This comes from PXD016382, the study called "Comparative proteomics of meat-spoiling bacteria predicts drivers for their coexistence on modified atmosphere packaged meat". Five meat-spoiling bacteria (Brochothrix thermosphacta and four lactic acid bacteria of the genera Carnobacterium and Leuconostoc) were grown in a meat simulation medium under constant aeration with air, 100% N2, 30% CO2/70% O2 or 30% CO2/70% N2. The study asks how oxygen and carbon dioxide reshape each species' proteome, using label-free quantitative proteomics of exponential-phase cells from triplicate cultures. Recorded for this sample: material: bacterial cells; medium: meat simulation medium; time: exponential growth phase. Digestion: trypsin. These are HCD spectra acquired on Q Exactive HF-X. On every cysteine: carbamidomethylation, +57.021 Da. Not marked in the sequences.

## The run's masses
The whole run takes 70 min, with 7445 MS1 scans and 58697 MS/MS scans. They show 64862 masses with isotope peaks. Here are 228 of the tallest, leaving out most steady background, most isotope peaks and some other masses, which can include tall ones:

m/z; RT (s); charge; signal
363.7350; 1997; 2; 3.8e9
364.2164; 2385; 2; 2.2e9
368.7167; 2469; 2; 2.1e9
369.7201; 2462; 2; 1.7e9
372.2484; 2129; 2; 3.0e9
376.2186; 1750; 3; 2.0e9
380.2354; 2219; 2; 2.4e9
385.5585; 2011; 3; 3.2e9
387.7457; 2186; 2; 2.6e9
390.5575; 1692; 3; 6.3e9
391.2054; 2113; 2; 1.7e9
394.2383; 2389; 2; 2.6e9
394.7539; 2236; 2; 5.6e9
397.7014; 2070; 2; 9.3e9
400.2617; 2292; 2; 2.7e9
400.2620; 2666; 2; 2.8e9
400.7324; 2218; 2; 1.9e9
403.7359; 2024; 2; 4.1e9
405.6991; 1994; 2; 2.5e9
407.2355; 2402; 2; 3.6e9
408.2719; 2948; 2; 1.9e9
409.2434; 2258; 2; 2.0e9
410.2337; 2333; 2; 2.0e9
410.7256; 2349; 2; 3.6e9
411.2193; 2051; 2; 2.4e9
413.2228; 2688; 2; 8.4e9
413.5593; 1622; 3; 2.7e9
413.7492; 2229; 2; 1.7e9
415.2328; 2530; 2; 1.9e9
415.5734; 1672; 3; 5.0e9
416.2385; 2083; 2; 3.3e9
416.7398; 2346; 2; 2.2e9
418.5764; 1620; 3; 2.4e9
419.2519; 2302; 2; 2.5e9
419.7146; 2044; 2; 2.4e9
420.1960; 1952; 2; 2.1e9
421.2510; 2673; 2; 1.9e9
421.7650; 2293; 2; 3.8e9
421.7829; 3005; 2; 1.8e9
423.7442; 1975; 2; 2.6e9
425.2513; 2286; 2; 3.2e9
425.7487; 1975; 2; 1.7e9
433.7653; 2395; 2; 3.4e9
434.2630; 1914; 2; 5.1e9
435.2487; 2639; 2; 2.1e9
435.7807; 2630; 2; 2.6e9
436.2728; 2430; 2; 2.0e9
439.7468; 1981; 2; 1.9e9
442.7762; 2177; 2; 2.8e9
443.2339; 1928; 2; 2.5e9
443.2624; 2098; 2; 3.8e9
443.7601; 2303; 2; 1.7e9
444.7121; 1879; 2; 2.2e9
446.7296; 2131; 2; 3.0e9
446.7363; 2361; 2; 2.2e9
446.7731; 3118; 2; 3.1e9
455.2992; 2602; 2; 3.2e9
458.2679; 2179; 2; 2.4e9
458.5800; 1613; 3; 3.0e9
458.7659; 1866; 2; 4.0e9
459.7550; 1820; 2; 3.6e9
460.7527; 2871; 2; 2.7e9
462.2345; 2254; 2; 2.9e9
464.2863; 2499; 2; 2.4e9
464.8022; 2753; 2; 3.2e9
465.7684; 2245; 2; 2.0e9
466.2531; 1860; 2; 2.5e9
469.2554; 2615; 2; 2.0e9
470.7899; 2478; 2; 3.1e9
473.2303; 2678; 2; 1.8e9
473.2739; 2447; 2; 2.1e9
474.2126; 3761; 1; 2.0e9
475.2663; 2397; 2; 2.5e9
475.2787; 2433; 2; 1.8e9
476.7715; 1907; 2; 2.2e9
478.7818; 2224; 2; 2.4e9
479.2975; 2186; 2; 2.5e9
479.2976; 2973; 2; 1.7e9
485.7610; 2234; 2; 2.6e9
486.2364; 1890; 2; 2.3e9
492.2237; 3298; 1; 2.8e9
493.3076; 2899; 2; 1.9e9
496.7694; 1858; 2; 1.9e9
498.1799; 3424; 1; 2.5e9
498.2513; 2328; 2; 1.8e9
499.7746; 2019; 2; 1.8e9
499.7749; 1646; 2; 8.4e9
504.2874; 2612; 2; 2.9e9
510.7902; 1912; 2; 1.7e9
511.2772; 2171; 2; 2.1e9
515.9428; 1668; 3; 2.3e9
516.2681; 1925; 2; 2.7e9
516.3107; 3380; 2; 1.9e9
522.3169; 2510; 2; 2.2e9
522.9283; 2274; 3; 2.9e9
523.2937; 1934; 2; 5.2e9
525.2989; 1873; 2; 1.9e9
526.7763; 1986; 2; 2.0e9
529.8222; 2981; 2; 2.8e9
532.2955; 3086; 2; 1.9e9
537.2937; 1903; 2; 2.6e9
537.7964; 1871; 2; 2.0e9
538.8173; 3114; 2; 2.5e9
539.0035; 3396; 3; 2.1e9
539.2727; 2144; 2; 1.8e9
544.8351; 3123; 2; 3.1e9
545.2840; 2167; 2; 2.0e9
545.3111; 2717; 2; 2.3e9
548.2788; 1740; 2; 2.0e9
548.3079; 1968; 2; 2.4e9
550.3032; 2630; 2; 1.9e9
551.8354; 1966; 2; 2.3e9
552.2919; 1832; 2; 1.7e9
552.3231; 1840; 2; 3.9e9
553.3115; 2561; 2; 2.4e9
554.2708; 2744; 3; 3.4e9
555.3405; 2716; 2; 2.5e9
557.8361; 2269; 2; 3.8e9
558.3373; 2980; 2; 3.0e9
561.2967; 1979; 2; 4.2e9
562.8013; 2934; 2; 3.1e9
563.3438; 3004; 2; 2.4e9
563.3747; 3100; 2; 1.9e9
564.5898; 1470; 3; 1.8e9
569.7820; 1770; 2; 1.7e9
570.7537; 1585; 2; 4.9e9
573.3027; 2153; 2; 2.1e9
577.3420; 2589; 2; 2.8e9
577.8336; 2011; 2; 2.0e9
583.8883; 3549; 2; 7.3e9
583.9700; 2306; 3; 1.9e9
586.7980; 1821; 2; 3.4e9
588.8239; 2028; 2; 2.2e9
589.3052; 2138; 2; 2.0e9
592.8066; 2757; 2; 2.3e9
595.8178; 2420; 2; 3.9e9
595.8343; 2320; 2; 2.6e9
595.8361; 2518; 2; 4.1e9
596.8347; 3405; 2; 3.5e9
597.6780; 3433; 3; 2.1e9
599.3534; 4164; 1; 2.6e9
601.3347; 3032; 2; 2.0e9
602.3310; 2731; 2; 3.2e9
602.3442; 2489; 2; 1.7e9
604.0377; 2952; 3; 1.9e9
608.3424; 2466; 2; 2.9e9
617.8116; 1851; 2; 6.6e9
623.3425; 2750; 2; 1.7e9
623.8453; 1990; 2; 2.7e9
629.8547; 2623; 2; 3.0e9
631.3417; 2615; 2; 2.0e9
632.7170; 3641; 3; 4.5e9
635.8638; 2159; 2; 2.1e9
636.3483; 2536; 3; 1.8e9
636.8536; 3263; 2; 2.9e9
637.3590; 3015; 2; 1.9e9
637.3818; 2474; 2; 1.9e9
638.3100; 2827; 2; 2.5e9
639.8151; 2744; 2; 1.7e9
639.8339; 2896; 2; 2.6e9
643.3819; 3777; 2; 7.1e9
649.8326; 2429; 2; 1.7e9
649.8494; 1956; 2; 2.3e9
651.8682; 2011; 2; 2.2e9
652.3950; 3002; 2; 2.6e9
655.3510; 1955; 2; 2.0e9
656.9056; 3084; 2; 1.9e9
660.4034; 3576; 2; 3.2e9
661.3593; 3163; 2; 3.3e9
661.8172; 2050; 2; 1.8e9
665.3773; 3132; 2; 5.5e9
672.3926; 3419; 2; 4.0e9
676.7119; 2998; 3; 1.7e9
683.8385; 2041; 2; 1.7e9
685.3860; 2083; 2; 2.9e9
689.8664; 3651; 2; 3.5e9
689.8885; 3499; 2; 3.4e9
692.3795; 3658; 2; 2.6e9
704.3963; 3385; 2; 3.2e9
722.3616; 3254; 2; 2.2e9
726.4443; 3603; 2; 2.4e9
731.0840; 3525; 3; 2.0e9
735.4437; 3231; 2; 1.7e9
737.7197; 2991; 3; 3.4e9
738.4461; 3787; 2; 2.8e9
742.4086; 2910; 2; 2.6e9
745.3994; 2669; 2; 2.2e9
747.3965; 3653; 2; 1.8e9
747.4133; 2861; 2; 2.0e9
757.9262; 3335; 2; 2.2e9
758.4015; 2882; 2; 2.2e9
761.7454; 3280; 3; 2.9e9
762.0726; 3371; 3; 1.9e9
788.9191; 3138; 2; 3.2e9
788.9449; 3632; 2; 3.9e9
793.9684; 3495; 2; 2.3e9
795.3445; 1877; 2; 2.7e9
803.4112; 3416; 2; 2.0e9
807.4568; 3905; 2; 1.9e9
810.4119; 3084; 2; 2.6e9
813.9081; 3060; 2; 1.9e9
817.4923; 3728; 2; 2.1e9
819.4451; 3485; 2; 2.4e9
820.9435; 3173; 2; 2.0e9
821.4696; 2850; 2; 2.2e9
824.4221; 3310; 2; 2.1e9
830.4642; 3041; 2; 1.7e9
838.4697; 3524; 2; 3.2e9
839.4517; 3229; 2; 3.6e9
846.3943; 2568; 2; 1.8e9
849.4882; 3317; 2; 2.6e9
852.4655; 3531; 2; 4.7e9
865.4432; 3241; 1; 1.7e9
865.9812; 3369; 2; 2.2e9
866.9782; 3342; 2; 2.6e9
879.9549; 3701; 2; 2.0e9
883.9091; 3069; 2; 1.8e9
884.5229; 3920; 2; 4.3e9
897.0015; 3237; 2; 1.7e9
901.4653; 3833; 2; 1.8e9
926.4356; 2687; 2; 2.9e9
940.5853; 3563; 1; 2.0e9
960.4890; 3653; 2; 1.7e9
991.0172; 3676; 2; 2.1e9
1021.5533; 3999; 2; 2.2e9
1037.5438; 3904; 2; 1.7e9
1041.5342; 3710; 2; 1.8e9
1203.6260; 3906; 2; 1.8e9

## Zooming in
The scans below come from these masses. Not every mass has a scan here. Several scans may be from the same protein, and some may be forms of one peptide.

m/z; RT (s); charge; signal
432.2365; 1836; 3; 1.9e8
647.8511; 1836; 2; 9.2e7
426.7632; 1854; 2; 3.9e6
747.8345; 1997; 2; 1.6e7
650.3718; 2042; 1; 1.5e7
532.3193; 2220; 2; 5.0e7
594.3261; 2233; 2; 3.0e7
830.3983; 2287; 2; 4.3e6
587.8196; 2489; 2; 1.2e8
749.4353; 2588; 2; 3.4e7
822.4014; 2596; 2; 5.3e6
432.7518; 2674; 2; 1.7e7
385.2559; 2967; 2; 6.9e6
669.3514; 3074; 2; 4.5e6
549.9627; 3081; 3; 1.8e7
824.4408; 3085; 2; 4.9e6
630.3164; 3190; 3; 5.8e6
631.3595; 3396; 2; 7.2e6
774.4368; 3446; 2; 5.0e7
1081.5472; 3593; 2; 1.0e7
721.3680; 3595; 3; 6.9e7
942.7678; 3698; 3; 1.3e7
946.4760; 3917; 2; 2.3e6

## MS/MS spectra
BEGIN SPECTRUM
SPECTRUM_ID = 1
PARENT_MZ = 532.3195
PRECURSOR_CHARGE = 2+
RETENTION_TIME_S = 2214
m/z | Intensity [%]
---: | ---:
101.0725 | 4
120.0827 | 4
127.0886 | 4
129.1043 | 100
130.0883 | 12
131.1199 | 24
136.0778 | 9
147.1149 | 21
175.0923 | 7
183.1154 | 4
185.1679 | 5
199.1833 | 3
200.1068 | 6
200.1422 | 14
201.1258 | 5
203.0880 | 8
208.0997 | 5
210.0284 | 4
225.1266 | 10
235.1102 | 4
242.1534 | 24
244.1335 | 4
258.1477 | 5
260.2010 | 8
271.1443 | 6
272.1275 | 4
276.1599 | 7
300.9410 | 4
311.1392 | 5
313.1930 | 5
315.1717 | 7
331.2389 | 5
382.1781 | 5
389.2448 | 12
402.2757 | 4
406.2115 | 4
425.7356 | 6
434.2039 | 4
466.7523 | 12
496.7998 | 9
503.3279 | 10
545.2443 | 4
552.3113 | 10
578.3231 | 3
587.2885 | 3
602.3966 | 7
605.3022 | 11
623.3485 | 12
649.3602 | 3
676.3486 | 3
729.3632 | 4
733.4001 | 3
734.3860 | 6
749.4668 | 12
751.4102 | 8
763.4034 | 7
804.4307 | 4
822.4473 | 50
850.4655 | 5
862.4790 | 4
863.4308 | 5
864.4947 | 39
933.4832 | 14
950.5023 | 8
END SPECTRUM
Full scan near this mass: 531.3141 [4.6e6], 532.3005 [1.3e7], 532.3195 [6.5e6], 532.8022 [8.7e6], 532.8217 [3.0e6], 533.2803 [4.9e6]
Leading candidate: AKDFVTAAIK
Conf.: 0.99
Protein: pyridoxal kinase (thiD, A0A1D2L2T2)
Marked peaks: 120.0827 is imm(F), 129.1043 is y1-H2O, 130.0883 is y1-NH3, 147.1149 is y1, 183.1154 is b2-NH3, 200.1422 is b2, 244.1335 is int TAA, 260.2010 is y2, 315.1717 is b3, 331.2389 is y3, 402.2757 is y4, 496.7998 is y9 2+, 503.3279 is y5, 602.3966 is y6, 733.4001 is b7, 749.4668 is y7, 804.4307 is b8, 864.4947 is y8
Another precursor seems to contribute: IQAQAYLEK, 2+, precursor 532.30. Ions: 242.1534 is b2, 276.1599 is y2, 313.1930 is b3, 389.2448 is y3, 552.3113 is y4, 623.3485 is y5, 751.4102 is y6, 822.4473 is y7, 950.5023 is y8

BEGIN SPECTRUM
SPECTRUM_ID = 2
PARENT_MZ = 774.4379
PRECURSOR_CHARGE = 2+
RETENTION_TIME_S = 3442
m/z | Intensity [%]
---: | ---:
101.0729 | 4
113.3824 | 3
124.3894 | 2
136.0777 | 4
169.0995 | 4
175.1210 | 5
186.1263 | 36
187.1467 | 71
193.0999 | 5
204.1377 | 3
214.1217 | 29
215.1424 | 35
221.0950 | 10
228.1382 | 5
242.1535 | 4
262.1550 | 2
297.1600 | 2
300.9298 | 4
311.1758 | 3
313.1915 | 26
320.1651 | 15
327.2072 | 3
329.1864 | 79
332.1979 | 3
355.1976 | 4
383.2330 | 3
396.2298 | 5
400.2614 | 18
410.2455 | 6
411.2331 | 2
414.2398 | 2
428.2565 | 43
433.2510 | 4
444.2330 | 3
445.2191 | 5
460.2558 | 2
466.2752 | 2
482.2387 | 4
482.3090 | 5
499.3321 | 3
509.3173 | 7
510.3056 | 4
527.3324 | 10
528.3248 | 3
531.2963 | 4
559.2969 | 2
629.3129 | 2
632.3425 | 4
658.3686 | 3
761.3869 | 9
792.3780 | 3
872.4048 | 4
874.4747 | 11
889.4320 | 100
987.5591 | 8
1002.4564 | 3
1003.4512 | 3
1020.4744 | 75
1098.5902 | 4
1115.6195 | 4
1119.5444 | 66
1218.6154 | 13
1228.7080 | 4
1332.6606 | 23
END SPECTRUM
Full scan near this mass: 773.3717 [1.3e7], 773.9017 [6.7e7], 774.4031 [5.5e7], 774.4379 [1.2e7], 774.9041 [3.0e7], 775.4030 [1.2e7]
Leading candidate: GYVLQLLETAQQGK
Conf.: 0.90
Protein: tRNA modification GTPase MnmE (mnmE, A0A1D2M074)
Marked peaks: 101.0729 is imm(Q), 136.0777 is imm(Y), 186.1263 is y2-H2O, 193.0999 is a2, 204.1377 is y2, 221.0950 is b2, 320.1651 is b3, 332.1979 is y3, 433.2510 is b4, 460.2558 is y4, 531.2963 is y5, 632.3425 is y6, 761.3869 is y7, 874.4747 is y8, 987.5591 is y9, 1098.5902 is y10-NH3, 1115.6195 is y10, 1228.7080 is y11

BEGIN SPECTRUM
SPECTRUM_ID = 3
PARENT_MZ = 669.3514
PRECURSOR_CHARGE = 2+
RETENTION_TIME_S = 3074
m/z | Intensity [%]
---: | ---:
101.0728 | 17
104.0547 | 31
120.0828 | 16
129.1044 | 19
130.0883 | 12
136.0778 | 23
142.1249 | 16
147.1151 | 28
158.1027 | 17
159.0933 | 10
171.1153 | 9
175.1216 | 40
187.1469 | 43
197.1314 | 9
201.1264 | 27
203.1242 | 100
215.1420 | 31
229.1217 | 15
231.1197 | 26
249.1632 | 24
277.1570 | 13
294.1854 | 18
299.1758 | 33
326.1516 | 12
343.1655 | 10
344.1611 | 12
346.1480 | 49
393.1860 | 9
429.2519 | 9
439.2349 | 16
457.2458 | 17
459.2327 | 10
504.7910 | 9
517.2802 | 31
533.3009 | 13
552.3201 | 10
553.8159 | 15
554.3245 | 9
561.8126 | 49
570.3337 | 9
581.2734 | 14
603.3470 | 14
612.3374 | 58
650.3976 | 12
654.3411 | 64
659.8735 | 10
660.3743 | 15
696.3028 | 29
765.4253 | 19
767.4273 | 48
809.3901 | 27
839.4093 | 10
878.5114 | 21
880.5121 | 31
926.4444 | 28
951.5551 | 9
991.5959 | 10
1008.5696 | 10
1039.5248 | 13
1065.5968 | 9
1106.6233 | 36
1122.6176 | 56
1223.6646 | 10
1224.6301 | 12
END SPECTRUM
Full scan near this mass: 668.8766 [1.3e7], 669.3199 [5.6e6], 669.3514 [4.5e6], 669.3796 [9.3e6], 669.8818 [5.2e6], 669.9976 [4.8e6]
Leading candidate: IGQLSFEAVDMK
Conf.: 0.90
Protein: 1-deoxy-D-xylulose 5-phosphate reductoisomerase (dxr, A0A1D2L3K1)
Marked peaks: 101.0728 is imm(Q), 104.0547 is imm(M), 120.0828 is imm(F), 129.1044 is y1-H2O, 130.0883 is y1-NH3, 147.1151 is y1, 171.1153 is b2, 299.1758 is b3, 393.1860 is y3, 839.4093 is y7, 926.4444 is y8, 1039.5248 is y9

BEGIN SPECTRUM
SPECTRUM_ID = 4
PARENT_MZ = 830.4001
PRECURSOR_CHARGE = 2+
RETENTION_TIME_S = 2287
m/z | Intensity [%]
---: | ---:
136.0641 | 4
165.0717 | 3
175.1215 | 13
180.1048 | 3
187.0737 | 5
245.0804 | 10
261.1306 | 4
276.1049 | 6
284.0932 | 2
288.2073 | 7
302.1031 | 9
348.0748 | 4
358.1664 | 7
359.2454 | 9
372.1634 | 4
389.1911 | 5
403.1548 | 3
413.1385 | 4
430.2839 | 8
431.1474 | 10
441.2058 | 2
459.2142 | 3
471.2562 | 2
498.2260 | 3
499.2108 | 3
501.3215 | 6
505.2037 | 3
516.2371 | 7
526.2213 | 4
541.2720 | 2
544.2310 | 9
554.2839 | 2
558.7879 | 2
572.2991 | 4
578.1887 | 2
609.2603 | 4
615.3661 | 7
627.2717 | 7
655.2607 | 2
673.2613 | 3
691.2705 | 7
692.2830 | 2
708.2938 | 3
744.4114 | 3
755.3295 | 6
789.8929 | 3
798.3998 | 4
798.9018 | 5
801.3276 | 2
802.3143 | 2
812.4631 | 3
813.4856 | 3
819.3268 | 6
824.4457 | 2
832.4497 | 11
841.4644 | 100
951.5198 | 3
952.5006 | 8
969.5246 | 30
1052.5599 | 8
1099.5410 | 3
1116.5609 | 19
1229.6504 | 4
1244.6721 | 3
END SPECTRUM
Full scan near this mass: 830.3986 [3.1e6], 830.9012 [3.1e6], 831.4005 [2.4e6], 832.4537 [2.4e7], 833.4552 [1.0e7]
Leading candidate: GEDELM[Oxidation]QPENAAAIR
Conf.: 0.99
Protein: pyridoxal kinase (thiD, A0A1D2L2T2)
Marked peaks: 175.1215 is y1, 187.0737 is b2, 245.0804 is int ED, 261.1306 is int LM[Oxidation], 276.1049 is int M[Oxidation]Q, 284.0932 is b3-H2O, 288.2073 is y2, 302.1031 is b3, 358.1664 is int DEL, 359.2454 is y3, 389.1911 is int LM[Oxidation]Q, 403.1548 is a4, 413.1385 is b4-H2O, 430.2839 is y4, 431.1474 is b4, 501.3215 is y5, 505.2037 is int DELM[Oxidation], 516.2371 is a5, 526.2213 is b5-H2O, 544.2310 is b5, 558.7879 is y10 2+, 615.3661 is y6, 627.2717 is b6-CH4SO, 673.2613 is b6-H2O, 691.2705 is b6, 744.4114 is y7, 755.3295 is b7-CH4SO, 798.3998 is parent-CH4SO 2+, 798.9018 is parent-CH4SO 2+ isotope, 801.3276 is b7-H2O, 819.3268 is b7, 824.4457 is y8-NH3, 841.4644 is y8, 951.5198 is y9-H2O, 952.5006 is y9-NH3, 969.5246 is y9, 1052.5599 is y10-CH4SO, 1099.5410 is y10-NH3, 1116.5609 is y10, 1229.6504 is y11

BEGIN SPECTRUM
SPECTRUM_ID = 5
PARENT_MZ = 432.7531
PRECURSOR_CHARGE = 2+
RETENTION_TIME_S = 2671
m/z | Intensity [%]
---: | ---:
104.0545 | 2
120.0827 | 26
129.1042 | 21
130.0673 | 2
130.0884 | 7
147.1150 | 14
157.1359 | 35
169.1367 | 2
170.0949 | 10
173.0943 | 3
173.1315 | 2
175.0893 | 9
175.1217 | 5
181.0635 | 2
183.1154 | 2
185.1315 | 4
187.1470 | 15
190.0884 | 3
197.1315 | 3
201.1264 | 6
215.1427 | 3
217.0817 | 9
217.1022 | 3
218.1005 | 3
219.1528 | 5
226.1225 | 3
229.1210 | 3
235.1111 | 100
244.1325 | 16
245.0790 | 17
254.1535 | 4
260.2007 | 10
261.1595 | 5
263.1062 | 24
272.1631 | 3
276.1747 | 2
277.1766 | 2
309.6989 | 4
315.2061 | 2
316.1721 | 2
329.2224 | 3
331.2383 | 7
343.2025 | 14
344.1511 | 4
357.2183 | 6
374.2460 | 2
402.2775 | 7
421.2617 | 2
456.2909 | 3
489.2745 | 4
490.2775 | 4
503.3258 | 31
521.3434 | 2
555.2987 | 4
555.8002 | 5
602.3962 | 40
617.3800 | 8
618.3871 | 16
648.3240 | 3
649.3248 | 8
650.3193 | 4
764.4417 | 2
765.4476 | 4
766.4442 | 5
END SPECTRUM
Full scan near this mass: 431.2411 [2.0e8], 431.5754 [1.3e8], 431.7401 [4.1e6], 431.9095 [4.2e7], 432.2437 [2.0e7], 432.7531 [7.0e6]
Against scan 1, this peptide measures about 199.13 Da lighter. Shared peaks include scan 1's y1, y2, y3, y4, y5 and y6.
Leading candidate: DFVTAAIK
Conf.: 0.99
Protein: pyridoxal kinase (thiD, A0A1D2L2T2)
Marked peaks: 120.0827 is imm(F), 129.1042 is y1-H2O, 130.0884 is y1-NH3, 147.1150 is y1, 157.1359 is int AI-CO, 173.0943 is int TA, 173.1315 is int VT-CO, 183.1154 is int VT-H2O, 185.1315 is int AI, 201.1264 is int VT, 226.1225 is int TAA-H2O, 235.1111 is a2, 244.1325 is int TAA, 254.1535 is int VTA-H2O, 260.2007 is y2, 263.1062 is b2, 272.1631 is int VTA, 331.2383 is y3, 343.2025 is int VTAA, 357.2183 is int TAAI, 402.2775 is y4, 503.3258 is y5, 602.3962 is y6

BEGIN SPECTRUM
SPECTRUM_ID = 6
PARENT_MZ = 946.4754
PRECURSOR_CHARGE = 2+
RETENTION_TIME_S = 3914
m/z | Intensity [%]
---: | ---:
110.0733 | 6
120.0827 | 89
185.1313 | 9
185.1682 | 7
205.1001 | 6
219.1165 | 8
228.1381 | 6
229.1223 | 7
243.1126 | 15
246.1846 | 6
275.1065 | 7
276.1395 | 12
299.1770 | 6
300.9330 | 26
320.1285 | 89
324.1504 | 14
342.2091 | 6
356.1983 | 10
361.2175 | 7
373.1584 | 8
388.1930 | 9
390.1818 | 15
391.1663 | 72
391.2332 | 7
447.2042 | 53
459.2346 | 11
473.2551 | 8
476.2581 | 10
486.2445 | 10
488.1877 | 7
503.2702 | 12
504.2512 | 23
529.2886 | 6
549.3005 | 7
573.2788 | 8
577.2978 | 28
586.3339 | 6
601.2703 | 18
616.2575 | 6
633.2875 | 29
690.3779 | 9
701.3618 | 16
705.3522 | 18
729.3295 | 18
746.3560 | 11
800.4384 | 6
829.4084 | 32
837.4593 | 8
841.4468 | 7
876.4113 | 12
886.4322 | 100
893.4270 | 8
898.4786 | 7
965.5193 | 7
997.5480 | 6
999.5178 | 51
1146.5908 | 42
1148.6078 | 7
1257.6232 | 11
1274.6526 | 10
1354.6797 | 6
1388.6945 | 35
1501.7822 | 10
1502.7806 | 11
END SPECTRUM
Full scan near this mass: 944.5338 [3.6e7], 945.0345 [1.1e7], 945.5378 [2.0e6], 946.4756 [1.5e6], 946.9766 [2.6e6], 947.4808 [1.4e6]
Leading candidate: DGFALNQFIGPVWHGAY
Conf.: 0.98
Protein: pyridoxal kinase (thiD, A0A1D2L2T2)
Marked peaks: 110.0733 is imm(H), 120.0827 is imm(F), 185.1313 is int AL, 205.1001 is int GF, 219.1165 is int FA, 228.1381 is int LN, 243.1126 is int NQ, 276.1395 is int QF, 299.1770 is int ALN, 320.1285 is b3, 324.1504 is int WH, 356.1983 is int LNQ, 373.1584 is b4-H2O, 390.1818 is int NQF, 391.1663 is b4, 447.2042 is y4, 476.2581 is a5, 486.2445 is b5-H2O, 503.2702 is int LNQF, 504.2512 is b5, 577.2978 is int PVWHG, 601.2703 is b6-NH3, 633.2875 is y5, 729.3295 is b7-NH3, 746.3560 is b7, 829.4084 is y7, 886.4322 is y8, 893.4270 is b8, 999.5178 is y9, 1146.5908 is y10, 1257.6232 is y11-NH3, 1274.6526 is y11, 1388.6945 is y12, 1501.7822 is y13, 1502.7806 is y13 isotope

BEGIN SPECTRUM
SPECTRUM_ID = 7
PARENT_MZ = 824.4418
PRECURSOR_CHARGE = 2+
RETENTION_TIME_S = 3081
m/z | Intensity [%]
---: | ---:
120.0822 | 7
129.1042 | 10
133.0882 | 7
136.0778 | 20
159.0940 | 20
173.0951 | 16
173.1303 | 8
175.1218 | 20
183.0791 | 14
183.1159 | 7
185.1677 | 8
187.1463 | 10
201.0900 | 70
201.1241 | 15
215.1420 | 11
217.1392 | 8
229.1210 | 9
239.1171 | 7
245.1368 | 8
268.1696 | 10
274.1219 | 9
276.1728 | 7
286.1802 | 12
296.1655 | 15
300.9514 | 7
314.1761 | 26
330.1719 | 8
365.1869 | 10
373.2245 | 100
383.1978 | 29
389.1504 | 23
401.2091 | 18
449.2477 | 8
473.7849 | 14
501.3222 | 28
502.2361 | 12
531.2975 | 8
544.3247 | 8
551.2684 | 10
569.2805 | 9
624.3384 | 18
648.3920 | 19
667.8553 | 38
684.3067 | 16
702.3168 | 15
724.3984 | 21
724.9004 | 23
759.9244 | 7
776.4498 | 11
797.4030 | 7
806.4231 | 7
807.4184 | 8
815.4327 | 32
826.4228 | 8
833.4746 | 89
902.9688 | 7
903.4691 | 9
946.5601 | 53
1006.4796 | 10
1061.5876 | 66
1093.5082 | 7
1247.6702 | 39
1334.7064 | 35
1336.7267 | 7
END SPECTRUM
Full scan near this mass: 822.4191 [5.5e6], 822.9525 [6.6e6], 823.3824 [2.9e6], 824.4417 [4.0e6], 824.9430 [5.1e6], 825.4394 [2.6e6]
Leading candidate: EALSWDIGQFKPTR
Conf.: 0.99
Protein: Histidinol-phosphatase (CNY62_10900, A0A1D2L3L4)
Marked peaks: 120.0822 is imm(F), 159.0940 is imm(W), 173.0951 is a2, 173.1303 is int LS-CO, 175.1218 is y1, 183.0791 is b2-H2O, 183.1159 is int LS-H2O, 201.0900 is b2, 201.1241 is int LS, 229.1210 is int DI, 274.1219 is int SW, 276.1728 is y2, 286.1802 is a3, 296.1655 is b3-H2O, 314.1761 is b3, 373.2245 is y3, 383.1978 is b4-H2O, 389.1504 is int SWD, 401.2091 is b4, 473.7849 is y8 2+, 501.3222 is y4, 502.2361 is int LSWD, 531.2975 is y9 2+, 569.2805 is b5-H2O, 624.3384 is y10 2+, 648.3920 is y5, 667.8553 is y11 2+, 684.3067 is b6-H2O, 702.3168 is b6, 724.3984 is y12 2+, 724.9004 is y12 2+ isotope, 759.9244 is y13 2+, 776.4498 is y6, 815.4327 is parent-H2O 2+, 833.4746 is y7, 946.5601 is y8, 1061.5876 is y9, 1247.6702 is y10, 1334.7064 is y11

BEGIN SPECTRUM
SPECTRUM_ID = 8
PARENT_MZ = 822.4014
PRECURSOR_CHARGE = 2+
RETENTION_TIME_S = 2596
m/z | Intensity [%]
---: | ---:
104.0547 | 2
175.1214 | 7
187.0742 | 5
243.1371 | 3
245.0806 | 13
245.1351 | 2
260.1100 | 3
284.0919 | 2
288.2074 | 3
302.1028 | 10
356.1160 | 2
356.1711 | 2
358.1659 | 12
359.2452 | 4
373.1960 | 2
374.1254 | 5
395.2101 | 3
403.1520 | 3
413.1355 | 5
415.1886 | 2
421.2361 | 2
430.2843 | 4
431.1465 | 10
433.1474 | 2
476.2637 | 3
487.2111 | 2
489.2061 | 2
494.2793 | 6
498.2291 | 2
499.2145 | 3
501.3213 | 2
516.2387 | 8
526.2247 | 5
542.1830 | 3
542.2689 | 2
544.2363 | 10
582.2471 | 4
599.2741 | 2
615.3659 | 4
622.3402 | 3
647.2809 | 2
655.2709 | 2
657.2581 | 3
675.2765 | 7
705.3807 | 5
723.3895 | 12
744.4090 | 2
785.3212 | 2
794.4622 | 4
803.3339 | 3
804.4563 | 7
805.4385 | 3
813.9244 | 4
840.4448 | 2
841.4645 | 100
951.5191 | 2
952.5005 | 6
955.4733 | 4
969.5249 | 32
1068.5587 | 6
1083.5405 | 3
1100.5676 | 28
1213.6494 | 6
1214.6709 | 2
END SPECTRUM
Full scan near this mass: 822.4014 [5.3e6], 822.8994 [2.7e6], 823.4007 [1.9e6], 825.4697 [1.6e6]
Compared with scan 4, the neutral mass is about 16.00 Da lighter. The peaks in common include that scan's y2, y3, y4, y5, y6, y7, y8 and y9. Shifted by that mass: scan 4's b6 to 675.2765, b7 to 803.3339, y10 to 1100.5676, y11 to 1213.6494.
Leading candidate: GEDELMQPENAAAIR
Conf.: 0.99
Protein: pyridoxal kinase (thiD, A0A1D2L2T2)
Marked peaks: 104.0547 is imm(M), 175.1214 is y1, 187.0742 is b2, 243.1371 is int EL, 245.0806 is int ED, 245.1351 is int LM, 260.1100 is int MQ, 284.0919 is b3-H2O, 288.2074 is y2, 302.1028 is b3, 356.1160 is int EDE-H2O, 358.1659 is int DEL, 359.2452 is y3, 373.1960 is int LMQ, 374.1254 is int EDE, 403.1520 is a4, 413.1355 is b4-H2O, 421.2361 is y8 2+, 430.2843 is y4, 431.1465 is b4, 476.2637 is y9-H2O 2+, 487.2111 is int EDEL, 489.2061 is int DELM, 501.3213 is y5, 516.2387 is a5, 526.2247 is b5-H2O, 542.2689 is y10-NH3 2+, 544.2363 is b5, 615.3659 is y6, 647.2809 is a6, 657.2581 is b6-H2O, 675.2765 is b6, 744.4090 is y7, 785.3212 is b7-H2O, 803.3339 is b7, 841.4645 is y8, 951.5191 is y9-H2O, 952.5005 is y9-NH3, 969.5249 is y9, 1083.5405 is y10-NH3, 1100.5676 is y10, 1213.6494 is y11

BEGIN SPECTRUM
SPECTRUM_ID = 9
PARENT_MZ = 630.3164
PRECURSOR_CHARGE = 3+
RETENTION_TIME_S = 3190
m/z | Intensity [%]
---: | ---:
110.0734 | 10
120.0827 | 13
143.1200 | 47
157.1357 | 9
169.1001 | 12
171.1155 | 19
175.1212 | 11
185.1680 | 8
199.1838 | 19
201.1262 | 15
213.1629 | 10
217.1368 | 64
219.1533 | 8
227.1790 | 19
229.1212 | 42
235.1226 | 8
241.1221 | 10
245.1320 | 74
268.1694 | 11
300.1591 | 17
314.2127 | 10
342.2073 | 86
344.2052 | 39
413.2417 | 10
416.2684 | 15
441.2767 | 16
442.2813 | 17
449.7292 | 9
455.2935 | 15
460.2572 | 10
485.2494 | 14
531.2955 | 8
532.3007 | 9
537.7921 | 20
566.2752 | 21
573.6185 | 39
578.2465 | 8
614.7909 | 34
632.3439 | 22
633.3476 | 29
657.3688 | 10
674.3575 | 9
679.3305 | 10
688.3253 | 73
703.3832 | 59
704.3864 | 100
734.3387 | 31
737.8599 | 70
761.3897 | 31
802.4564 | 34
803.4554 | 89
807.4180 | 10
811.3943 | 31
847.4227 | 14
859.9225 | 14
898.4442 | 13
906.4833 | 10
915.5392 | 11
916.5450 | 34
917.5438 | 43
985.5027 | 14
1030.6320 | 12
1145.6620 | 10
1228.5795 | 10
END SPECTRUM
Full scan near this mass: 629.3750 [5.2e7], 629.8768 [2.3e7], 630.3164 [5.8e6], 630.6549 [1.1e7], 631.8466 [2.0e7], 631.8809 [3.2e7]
Leading candidate: GIPFVFGSDAHSVDEVGR
Conf.: 0.90
Protein: Histidinol-phosphatase (CNY62_10900, A0A1D2L3L4)
Marked peaks: 110.0734 is imm(H), 120.0827 is imm(F), 143.1200 is a2, 171.1155 is b2, 175.1212 is y1, 268.1694 is b3, 449.7292 is y8 2+, 460.2572 is y4, 485.2494 is y9 2+, 573.6185 is y16 3+, 614.7909 is y12 2+, 674.3575 is y6, 688.3253 is y13 2+, 737.8599 is y14 2+, 761.3897 is y7, 811.3943 is y15 2+, 859.9225 is y16 2+, 898.4442 is y8, 1228.5795 is y12
Another precursor seems to contribute: IDILVATDVAAR, 2+, precursor 628.87. Ions: 229.1212 is b2, 342.2073 is b3, 416.2684 is y4, 455.2935 is b4, 531.2955 is y5, 632.3439 is y6, 703.3832 is y7, 802.4564 is y8, 915.5392 is y9

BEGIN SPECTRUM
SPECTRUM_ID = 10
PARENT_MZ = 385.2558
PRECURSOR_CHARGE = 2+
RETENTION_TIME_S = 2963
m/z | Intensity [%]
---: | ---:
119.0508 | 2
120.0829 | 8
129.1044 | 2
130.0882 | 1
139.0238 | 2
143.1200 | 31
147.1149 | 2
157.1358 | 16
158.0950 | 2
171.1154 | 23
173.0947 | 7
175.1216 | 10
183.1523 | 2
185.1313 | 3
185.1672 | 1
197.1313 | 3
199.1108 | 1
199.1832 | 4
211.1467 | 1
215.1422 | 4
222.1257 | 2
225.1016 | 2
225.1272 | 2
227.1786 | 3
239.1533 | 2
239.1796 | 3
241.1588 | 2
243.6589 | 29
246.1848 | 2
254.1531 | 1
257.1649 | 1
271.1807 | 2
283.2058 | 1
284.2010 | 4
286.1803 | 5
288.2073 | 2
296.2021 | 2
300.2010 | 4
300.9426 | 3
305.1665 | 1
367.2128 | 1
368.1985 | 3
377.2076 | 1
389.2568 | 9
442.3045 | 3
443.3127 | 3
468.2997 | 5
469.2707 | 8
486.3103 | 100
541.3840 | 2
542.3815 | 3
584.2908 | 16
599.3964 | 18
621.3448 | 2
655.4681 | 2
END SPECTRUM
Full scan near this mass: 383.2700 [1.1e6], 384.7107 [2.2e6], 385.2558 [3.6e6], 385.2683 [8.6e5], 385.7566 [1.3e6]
Leading candidate: GLLPTLR
Conf.: 0.95
Protein: 1-deoxy-D-xylulose 5-phosphate reductoisomerase (dxr, A0A1D2L3K1)
Marked peaks: 143.1200 is a2, 158.0950 is y1-NH3, 171.1154 is b2, 175.1216 is y1, 183.1523 is int LP-CO, 197.1313 is int TL-H2O, 199.1108 is int PT, 199.1832 is int LL-CO, 211.1467 is int LP, 215.1422 is int TL, 227.1786 is int LL, 243.6589 is y4 2+, 271.1807 is y2-NH3, 284.2010 is b3, 288.2073 is y2, 300.2010 is y5 2+, 389.2568 is y3, 468.2997 is y4-H2O, 486.3103 is y4, 599.3964 is y5

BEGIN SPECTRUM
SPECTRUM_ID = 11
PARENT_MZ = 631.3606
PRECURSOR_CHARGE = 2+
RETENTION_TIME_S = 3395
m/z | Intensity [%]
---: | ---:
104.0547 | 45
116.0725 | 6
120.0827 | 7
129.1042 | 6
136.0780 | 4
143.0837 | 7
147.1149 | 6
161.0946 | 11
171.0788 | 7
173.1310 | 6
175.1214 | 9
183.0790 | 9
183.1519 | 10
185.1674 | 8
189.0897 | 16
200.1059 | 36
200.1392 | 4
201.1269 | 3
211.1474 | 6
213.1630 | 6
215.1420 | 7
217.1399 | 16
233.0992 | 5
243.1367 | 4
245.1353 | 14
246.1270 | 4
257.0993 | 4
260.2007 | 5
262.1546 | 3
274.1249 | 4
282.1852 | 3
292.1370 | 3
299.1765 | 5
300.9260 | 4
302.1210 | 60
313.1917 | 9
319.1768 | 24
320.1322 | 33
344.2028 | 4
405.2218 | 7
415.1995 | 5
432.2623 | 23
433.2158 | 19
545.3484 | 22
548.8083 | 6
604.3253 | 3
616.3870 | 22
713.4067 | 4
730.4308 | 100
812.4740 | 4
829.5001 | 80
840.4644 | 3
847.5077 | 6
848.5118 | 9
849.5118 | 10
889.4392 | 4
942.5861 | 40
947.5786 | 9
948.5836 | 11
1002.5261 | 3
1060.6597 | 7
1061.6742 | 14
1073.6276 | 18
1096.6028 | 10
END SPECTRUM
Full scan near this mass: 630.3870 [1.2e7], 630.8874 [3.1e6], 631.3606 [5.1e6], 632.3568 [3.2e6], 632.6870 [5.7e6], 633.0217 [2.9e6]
Leading candidate: STMLVNAILGSR
Conf.: 0.99
Protein: 1-deoxy-D-xylulose 5-phosphate reductoisomerase (dxr, A0A1D2L3K1)
Marked peaks: 104.0547 is imm(M), 161.0946 is a2, 171.0788 is b2-H2O, 175.1214 is y1, 185.1674 is int LV-CO, 189.0897 is b2, 213.1630 is int LV, 217.1399 is int ML-CO, 233.0992 is int TM, 245.1353 is int ML, 262.1546 is y2, 292.1370 is a3, 299.1765 is int NAI, 302.1210 is b3-H2O, 319.1768 is y3, 320.1322 is b3, 344.2028 is int MLV, 405.2218 is a4, 432.2623 is y4, 433.2158 is b4, 545.3484 is y5, 616.3870 is y6, 713.4067 is y7-NH3, 730.4308 is y7, 812.4740 is y8-NH3, 829.5001 is y8, 942.5861 is y9, 1073.6276 is y10

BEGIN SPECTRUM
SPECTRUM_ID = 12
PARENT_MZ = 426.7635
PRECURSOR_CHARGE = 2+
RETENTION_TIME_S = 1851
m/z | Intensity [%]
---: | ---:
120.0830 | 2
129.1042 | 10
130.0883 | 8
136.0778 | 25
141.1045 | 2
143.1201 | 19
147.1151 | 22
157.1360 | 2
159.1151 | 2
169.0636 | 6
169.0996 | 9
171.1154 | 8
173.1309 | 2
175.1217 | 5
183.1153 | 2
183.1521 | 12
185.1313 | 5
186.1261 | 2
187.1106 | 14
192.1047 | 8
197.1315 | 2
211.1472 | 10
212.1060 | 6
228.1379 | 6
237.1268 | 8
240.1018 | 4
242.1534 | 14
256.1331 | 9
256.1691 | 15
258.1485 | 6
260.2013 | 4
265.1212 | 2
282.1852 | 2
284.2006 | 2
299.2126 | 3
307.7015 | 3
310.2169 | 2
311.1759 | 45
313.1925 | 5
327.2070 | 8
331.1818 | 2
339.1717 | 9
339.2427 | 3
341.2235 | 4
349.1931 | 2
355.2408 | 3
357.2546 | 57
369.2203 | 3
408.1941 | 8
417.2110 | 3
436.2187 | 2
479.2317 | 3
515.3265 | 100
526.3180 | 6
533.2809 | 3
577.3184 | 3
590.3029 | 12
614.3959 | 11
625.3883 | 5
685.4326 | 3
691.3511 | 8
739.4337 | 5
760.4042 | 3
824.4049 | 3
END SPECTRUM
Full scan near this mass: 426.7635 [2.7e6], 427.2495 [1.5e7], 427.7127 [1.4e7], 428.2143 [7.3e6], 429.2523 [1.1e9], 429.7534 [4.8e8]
Leading candidate: INVTIHR
Conf.: 0.90
Protein: 1-deoxy-D-xylulose 5-phosphate reductoisomerase (dxr, A0A1D2L3K1)
Marked peaks: 175.1217 is y1, 228.1379 is b2, 299.2126 is a3, 327.2070 is b3, 526.3180 is y4, 625.3883 is y5, 739.4337 is y6

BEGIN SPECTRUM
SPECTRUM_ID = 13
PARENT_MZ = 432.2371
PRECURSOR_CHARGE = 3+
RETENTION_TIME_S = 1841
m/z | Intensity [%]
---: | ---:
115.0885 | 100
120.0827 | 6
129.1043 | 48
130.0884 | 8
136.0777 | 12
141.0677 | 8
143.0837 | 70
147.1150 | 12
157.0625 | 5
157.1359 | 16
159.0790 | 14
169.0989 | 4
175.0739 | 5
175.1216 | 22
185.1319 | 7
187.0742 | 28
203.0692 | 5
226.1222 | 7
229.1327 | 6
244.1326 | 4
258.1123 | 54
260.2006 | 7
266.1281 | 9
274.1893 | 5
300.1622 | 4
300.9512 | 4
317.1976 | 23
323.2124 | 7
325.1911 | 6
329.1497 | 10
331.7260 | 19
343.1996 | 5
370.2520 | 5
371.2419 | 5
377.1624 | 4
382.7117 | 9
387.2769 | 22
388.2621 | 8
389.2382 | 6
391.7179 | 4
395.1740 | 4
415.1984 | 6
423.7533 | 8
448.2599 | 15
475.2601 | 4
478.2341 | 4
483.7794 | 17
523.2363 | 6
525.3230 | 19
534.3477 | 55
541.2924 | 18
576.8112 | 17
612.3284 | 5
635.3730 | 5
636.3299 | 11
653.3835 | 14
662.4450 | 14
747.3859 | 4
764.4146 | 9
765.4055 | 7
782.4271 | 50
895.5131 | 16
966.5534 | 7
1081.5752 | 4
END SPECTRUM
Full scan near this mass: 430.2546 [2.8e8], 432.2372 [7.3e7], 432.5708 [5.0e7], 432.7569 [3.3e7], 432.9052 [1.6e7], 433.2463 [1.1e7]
Leading candidate: AAADAIEQHQLK
Conf.: 0.99
Protein: pyridoxal kinase (thiD, A0A1D2L2T2)
Marked peaks: 115.0885 is a2, 129.1043 is y1-H2O, 130.0884 is y1-NH3, 143.0837 is b2, 147.1150 is y1, 157.1359 is int AI-CO, 159.0790 is int AD-CO, 185.1319 is int AI, 187.0742 is int AD, 258.1123 is int EQ, 260.2006 is y2, 266.1281 is int QH, 300.1622 is int DAI, 329.1497 is b4, 370.2520 is y3-H2O, 377.1624 is int EQH-H2O, 382.7117 is y6-H2O 2+, 388.2621 is y3, 391.7179 is y6 2+, 395.1740 is int EQH, 448.2599 is y7 2+, 475.2601 is y8-NH3 2+, 483.7794 is y8 2+, 523.2363 is int EQHQ, 525.3230 is y4, 541.2924 is y9 2+, 576.8112 is y10 2+, 612.3284 is y11 2+, 653.3835 is y5, 764.4146 is y6-H2O, 765.4055 is y6-NH3, 782.4271 is y6, 895.5131 is y7, 966.5534 is y8, 1081.5752 is y9

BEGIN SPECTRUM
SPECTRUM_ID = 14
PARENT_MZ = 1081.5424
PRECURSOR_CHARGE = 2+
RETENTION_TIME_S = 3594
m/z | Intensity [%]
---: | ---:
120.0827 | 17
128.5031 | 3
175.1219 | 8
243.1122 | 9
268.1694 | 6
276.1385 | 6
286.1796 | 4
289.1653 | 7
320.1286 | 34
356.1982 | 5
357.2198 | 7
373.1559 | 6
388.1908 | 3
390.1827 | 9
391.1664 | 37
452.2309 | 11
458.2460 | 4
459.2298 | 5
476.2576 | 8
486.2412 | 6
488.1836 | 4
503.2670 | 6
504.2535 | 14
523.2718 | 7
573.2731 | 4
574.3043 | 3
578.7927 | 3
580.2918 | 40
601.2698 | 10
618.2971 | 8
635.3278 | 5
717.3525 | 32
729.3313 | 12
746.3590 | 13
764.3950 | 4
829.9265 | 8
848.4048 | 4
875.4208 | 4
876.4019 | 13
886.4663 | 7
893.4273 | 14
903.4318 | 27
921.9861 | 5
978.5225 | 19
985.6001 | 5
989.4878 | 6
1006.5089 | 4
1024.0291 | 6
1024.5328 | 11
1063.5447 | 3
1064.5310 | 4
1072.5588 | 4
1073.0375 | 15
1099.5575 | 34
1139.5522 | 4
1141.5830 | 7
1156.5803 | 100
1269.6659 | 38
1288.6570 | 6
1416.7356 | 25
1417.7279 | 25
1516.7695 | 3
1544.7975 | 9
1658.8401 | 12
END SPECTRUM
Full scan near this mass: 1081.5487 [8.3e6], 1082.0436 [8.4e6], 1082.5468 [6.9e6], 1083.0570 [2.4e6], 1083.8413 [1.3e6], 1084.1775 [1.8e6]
Relative to scan 6, this peptide measures about 270.13 Da heavier. Recurring here: that scan's b3, b4, b5, b7 and b8. Moved by the same mass: that scan's y4 to 717.3525 (y6 here), y5 to 903.4318 (y7 here), y7 to 1099.5575 (y9 here), y8 to 1156.5803 (y10 here), y9 to 1269.6659 (y11 here).
Leading candidate: DGFALNQFIGPVWHGAYNR
Conf.: 0.90
Protein: pyridoxal kinase (thiD, A0A1D2L2T2)
Marked peaks: 120.0827 is imm(F), 175.1219 is y1, 243.1122 is int NQ, 268.1694 is int IGP, 276.1385 is int QF, 289.1653 is y2, 320.1286 is b3, 356.1982 is int LNQ, 373.1559 is b4-H2O, 390.1827 is int NQF, 391.1664 is b4, 452.2309 is y3, 476.2576 is a5, 486.2412 is b5-H2O, 503.2670 is int LNQF, 504.2535 is b5, 523.2718 is y4, 578.7927 is y10 2+, 580.2918 is y5, 601.2698 is b6-NH3, 618.2971 is b6, 717.3525 is y6, 729.3313 is b7-NH3, 746.3590 is b7, 764.3950 is y13-NH3 2+, 829.9265 is y14 2+, 875.4208 is b8-H2O, 876.4019 is b8-NH3, 886.4663 is y15 2+, 893.4273 is b8, 903.4318 is y7, 921.9861 is y16 2+, 978.5225 is a9, 989.4878 is b9-NH3, 1006.5089 is b9, 1024.0291 is y18 2+, 1024.5328 is y18 2+ isotope, 1063.5447 is b10, 1073.0375 is parent-NH3 2+, 1099.5575 is y9, 1139.5522 is y10-NH3, 1156.5803 is y10, 1269.6659 is y11, 1416.7356 is y12, 1417.7279 is y12 isotope, 1544.7975 is y13, 1658.8401 is y14

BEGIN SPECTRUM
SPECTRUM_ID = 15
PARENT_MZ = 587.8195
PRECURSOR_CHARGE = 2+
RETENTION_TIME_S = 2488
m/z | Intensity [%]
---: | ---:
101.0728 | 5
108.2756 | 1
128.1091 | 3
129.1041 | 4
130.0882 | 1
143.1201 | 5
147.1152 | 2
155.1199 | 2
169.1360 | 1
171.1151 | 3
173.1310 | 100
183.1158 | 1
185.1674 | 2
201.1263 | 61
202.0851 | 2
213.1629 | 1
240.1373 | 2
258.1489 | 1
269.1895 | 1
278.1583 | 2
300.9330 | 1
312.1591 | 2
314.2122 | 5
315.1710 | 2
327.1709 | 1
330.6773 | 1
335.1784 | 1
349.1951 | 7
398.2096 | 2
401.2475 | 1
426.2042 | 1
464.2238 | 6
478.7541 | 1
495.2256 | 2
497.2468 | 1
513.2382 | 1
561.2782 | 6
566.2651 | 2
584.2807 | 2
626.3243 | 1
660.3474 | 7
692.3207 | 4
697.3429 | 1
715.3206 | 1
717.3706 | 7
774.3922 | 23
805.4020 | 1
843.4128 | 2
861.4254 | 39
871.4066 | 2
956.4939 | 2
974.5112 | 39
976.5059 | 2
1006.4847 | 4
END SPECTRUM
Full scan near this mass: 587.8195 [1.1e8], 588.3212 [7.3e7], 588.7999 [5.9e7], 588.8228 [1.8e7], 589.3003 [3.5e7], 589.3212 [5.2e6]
Leading candidate: TVLSGGPVDAMK
Conf.: 0.99
Protein: pyridoxal kinase (thiD, A0A1D2L2T2)
Marked peaks: 129.1041 is y1-H2O, 130.0882 is y1-NH3, 147.1152 is y1, 173.1310 is a2, 183.1158 is b2-H2O, 185.1674 is int VL-CO, 201.1263 is b2, 202.0851 is int SGG, 213.1629 is int VL, 278.1583 is y2, 312.1591 is int PVD, 314.2122 is b3, 315.1710 is int LSGG, 330.6773 is y6 2+, 349.1951 is y3, 401.2475 is b4, 464.2238 is y4, 478.7541 is y10-H2O 2+, 660.3474 is y6, 717.3706 is y7, 774.3922 is y8, 843.4128 is y9-H2O, 861.4254 is y9, 956.4939 is y10-H2O, 974.5112 is y10
Another precursor seems to contribute: AVSNIMPEGMK, 2+, precursor 588.80. Ions: 171.1151 is b2, 258.1489 is b3, 335.1784 is y3, 561.2782 is y5, 692.3207 is y6, 805.4020 is y7, 1006.4847 is y9

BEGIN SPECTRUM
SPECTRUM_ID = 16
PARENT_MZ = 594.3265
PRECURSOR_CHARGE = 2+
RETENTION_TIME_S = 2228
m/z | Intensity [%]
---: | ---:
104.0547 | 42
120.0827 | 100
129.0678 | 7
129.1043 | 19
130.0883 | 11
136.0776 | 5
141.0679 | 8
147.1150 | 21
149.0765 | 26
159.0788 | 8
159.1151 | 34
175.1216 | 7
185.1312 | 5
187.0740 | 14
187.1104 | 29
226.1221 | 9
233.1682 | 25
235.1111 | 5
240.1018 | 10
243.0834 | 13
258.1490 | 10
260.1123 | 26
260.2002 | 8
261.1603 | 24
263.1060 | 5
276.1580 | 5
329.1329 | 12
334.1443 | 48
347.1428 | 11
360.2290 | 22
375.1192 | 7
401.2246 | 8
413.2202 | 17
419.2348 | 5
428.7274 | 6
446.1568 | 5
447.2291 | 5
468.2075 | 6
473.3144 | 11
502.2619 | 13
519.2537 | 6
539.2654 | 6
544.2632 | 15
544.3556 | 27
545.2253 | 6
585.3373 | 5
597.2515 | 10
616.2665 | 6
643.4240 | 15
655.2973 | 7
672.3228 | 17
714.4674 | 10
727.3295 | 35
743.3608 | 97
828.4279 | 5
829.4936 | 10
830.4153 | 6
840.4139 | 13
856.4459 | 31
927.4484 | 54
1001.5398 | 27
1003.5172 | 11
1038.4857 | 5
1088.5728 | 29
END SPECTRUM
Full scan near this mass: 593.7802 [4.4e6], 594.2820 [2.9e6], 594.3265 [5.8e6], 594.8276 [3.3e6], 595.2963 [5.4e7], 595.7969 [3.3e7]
Leading candidate: VSGDDAVAIVNK
Conf.: 0.99
Protein: tRNA modification GTPase MnmE (mnmE, A0A1D2M074)
Marked peaks: 129.1043 is y1-H2O, 130.0883 is y1-NH3, 147.1150 is y1, 159.1151 is a2, 187.1104 is b2, 226.1221 is b3-H2O, 261.1603 is y2, 360.2290 is y3, 375.1192 is int SGDD, 473.3144 is y4, 544.3556 is y5, 545.2253 is b6, 643.4240 is y6, 714.4674 is y7, 828.4279 is b9, 829.4936 is y8, 1001.5398 is y10, 1088.5728 is y11
Another precursor seems to contribute: ADFIAQMHEK, 2+, precursor 595.30. Ions: 187.0740 is b2, 276.1580 is y2, 334.1443 is b3, 413.2202 is y3, 447.2291 is b4, 544.2632 is y4, 672.3228 is y5, 743.3608 is y6, 856.4459 is y7, 1003.5172 is y8

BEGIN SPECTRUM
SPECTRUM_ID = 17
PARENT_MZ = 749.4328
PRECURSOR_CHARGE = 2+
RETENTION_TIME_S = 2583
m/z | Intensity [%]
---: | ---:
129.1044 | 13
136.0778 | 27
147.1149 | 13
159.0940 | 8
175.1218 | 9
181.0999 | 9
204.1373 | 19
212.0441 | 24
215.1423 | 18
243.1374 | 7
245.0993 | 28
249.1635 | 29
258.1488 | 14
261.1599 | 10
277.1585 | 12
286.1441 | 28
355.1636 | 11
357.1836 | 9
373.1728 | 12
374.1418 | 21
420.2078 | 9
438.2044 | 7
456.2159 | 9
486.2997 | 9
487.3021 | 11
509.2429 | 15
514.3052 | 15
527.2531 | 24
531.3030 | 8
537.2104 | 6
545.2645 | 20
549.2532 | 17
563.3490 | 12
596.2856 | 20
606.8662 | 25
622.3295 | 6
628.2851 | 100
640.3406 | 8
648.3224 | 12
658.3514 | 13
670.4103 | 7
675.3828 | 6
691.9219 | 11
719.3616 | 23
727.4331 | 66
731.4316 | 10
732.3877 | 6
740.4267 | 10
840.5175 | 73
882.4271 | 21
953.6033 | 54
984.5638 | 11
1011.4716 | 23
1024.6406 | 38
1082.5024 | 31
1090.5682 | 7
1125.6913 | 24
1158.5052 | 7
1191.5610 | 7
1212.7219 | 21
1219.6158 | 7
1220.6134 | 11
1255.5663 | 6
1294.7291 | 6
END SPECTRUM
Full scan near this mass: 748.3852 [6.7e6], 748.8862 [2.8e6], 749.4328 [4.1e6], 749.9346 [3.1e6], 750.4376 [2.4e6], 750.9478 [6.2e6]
Leading candidate: DGLSTAIIGRPNVGK
Conf.: 0.99
Protein: tRNA modification GTPase MnmE (mnmE, A0A1D2M074)
Marked peaks: 129.1044 is y1-H2O, 147.1149 is y1, 204.1373 is y2, 258.1488 is a3, 286.1441 is b3, 355.1636 is b4-H2O, 456.2159 is b5-H2O, 514.3052 is y5, 527.2531 is b6-H2O, 545.2645 is b6, 563.3490 is y11 2+, 606.8662 is y12 2+, 640.3406 is b7-H2O, 658.3514 is b7, 670.4103 is y6, 691.9219 is y14 2+, 727.4331 is y7, 740.4267 is parent-H2O 2+, 840.5175 is y8, 953.6033 is y9, 984.5638 is b10, 1024.6406 is y10, 1125.6913 is y11, 1212.7219 is y12, 1294.7291 is b13
Another precursor seems to contribute: ELPM[Oxidation]EYAVEMNR, 2+, precursor 749.35. Ions: 175.1218 is y1, 243.1374 is b2, 420.2078 is y3, 549.2532 is y4, 648.3224 is y5, 719.3616 is y6, 882.4271 is y7, 1011.4716 is y8, 1158.5052 is y9, 1255.5663 is y10

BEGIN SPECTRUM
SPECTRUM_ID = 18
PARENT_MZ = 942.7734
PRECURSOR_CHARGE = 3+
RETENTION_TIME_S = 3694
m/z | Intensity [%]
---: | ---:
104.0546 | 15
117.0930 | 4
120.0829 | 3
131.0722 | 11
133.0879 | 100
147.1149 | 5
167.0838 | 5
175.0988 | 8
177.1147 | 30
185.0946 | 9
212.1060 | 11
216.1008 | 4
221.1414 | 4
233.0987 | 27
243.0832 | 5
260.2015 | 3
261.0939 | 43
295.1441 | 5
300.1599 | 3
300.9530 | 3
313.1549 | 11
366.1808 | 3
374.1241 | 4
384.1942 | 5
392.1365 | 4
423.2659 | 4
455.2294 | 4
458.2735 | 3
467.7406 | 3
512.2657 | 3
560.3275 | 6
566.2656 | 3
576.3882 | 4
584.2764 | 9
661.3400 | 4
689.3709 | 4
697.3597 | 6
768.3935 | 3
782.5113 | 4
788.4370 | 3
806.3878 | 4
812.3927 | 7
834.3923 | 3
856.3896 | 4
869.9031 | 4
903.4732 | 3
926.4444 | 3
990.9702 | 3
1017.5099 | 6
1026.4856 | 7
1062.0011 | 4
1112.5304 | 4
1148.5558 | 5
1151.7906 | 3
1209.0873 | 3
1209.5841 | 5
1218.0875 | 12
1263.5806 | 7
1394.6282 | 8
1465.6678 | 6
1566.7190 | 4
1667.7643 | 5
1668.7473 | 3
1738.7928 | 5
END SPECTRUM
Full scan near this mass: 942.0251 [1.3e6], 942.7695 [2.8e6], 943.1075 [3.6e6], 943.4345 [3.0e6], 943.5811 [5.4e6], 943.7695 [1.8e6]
Leading candidate: EMMPNTAAEIATTAMDMNDVEHYIK
Conf.: 0.90
Protein: Histidinol-phosphatase (CNY62_10900, A0A1D2L3L4)
Marked peaks: 104.0546 is imm(M), 147.1149 is y1, 212.1060 is int PN, 216.1008 is int NT, 233.0987 is a2, 243.0832 is b2-H2O, 260.2015 is y2, 261.0939 is b2, 295.1441 is int PNT-H2O, 313.1549 is int PNT, 366.1808 is int VEH, 374.1241 is b3-H2O, 384.1942 is int PNTA, 392.1365 is b3, 423.2659 is y3, 455.2294 is int PNTAA, 560.3275 is y4, 566.2656 is y9-NH3 2+, 584.2764 is int PNTAAE, 689.3709 is y5, 788.4370 is y6, 812.3927 is y22 3+, 834.3923 is y14 2+, 869.9031 is y15 2+, 903.4732 is y7, 926.4444 is y16 2+, 990.9702 is y17 2+, 1017.5099 is y8, 1026.4856 is y18 2+, 1062.0011 is y19 2+, 1112.5304 is y20 2+, 1148.5558 is y9, 1209.0873 is y22-H2O 2+, 1209.5841 is y22-H2O 2+ isotope, 1218.0875 is y22 2+, 1263.5806 is y10, 1394.6282 is y11, 1465.6678 is y12, 1566.7190 is y13, 1667.7643 is y14, 1738.7928 is y15

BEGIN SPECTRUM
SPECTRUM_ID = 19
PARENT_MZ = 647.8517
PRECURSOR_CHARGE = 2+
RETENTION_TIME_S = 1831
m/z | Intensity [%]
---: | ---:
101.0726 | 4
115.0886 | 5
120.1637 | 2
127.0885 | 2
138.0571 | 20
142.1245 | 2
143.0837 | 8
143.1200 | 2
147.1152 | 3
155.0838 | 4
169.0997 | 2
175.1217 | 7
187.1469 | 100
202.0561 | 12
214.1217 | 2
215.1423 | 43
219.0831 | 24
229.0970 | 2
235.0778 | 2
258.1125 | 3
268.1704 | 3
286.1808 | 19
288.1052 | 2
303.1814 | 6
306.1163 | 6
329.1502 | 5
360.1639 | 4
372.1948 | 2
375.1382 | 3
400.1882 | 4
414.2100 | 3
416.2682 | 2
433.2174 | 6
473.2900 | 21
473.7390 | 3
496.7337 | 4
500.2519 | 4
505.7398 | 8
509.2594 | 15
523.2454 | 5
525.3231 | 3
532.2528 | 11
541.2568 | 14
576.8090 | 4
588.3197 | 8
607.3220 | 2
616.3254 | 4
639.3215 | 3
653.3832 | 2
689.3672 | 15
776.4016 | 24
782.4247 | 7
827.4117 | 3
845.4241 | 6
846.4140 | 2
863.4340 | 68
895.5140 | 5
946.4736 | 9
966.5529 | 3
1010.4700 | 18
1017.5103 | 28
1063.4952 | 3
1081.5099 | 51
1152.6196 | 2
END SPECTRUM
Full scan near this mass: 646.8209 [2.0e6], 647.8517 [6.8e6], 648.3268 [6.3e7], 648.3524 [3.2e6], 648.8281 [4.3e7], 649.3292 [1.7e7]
Same neutral mass as scan 13, in a different charge state and at about the same time. Shared peaks include that scan's b4, y1, y4, y5, y6, y7, y8 and y10 2+.
Leading candidate: AAADAIEQHQLK
Conf.: 0.90
Protein: pyridoxal kinase (thiD, A0A1D2L2T2)
Marked peaks: 101.0726 is imm(Q), 115.0886 is a2, 143.0837 is b2, 147.1152 is y1, 214.1217 is b3, 329.1502 is b4, 372.1948 is a5, 400.1882 is b5, 525.3231 is y4, 576.8090 is y10 2+, 653.3832 is y5, 782.4247 is y6, 895.5140 is y7, 966.5529 is y8, 1152.6196 is y10
Another precursor seems to contribute: TIAM[Oxidation]SSTDGLQR, 2+, precursor 648.33. Ions: 175.1217 is y1, 215.1423 is b2, 286.1808 is b3, 303.1814 is y2, 416.2682 is y3, 433.2174 is b4, 473.2900 is y4, 588.3197 is y5, 689.3672 is y6, 776.4016 is y7, 863.4340 is y8, 1010.4700 is y9, 1081.5099 is y10

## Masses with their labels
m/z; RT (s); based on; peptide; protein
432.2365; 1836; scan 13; AAADAIEQHQLK; thiD
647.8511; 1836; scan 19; AAADAIEQHQLK; thiD
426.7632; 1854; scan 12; INVTIHR; dxr
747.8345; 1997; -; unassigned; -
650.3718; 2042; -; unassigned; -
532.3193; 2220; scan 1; AKDFVTAAIK; thiD
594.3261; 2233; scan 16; VSGDDAVAIVNK; mnmE
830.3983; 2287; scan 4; GEDELM[Oxidation]QPENAAAIR; thiD
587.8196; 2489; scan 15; TVLSGGPVDAMK; thiD
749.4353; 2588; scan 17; DGLSTAIIGRPNVGK; mnmE
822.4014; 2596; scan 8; GEDELMQPENAAAIR; thiD
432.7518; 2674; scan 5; DFVTAAIK; thiD
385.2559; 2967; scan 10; GLLPTLR; dxr
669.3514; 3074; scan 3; IGQLSFEAVDMK; dxr
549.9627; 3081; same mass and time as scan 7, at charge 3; EALSWDIGQFKPTR; Histidinol-phosphatase (A0A1D2L3L4)
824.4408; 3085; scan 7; EALSWDIGQFKPTR; Histidinol-phosphatase (A0A1D2L3L4)
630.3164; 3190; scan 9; GIPFVFGSDAHSVDEVGR; Histidinol-phosphatase (A0A1D2L3L4)
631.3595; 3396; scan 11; STMLVNAILGSR; dxr
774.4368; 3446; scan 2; GYVLQLLETAQQGK; mnmE
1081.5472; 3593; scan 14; DGFALNQFIGPVWHGAYNR; thiD
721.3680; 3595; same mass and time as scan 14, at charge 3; DGFALNQFIGPVWHGAYNR; thiD
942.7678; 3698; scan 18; EMMPNTAAEIATTAMDMNDVEHYIK; Histidinol-phosphatase (A0A1D2L3L4)
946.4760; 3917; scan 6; DGFALNQFIGPVWHGAY; thiD

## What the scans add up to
- Scans 1, 4, 5, 6, 8, 13, 14, 15 and 19: 7 peptides of pyridoxal kinase (thiD, A0A1D2L2T2). These scans cover residues 68-79, 91-102, 114-128 and 239-267 of its 270 residues.
- Scans 2, 16 and 17: 3 peptides of tRNA modification GTPase MnmE (mnmE, A0A1D2M074). These scans cover residues 24-35, 205-218 and 222-236 of its 461 residues.
- Scans 3, 10, 11 and 12: 4 peptides of 1-deoxy-D-xylulose 5-phosphate reductoisomerase (dxr, A0A1D2L3K1). These scans cover residues 89-107, 231-237 and 288-299 of its 379 residues.
- Scans 7, 9 and 18: 3 peptides of Histidinol-phosphatase (CNY62_10900, A0A1D2L3L4). These scans cover residues 49-73, 165-178 and 250-267 of its 277 residues.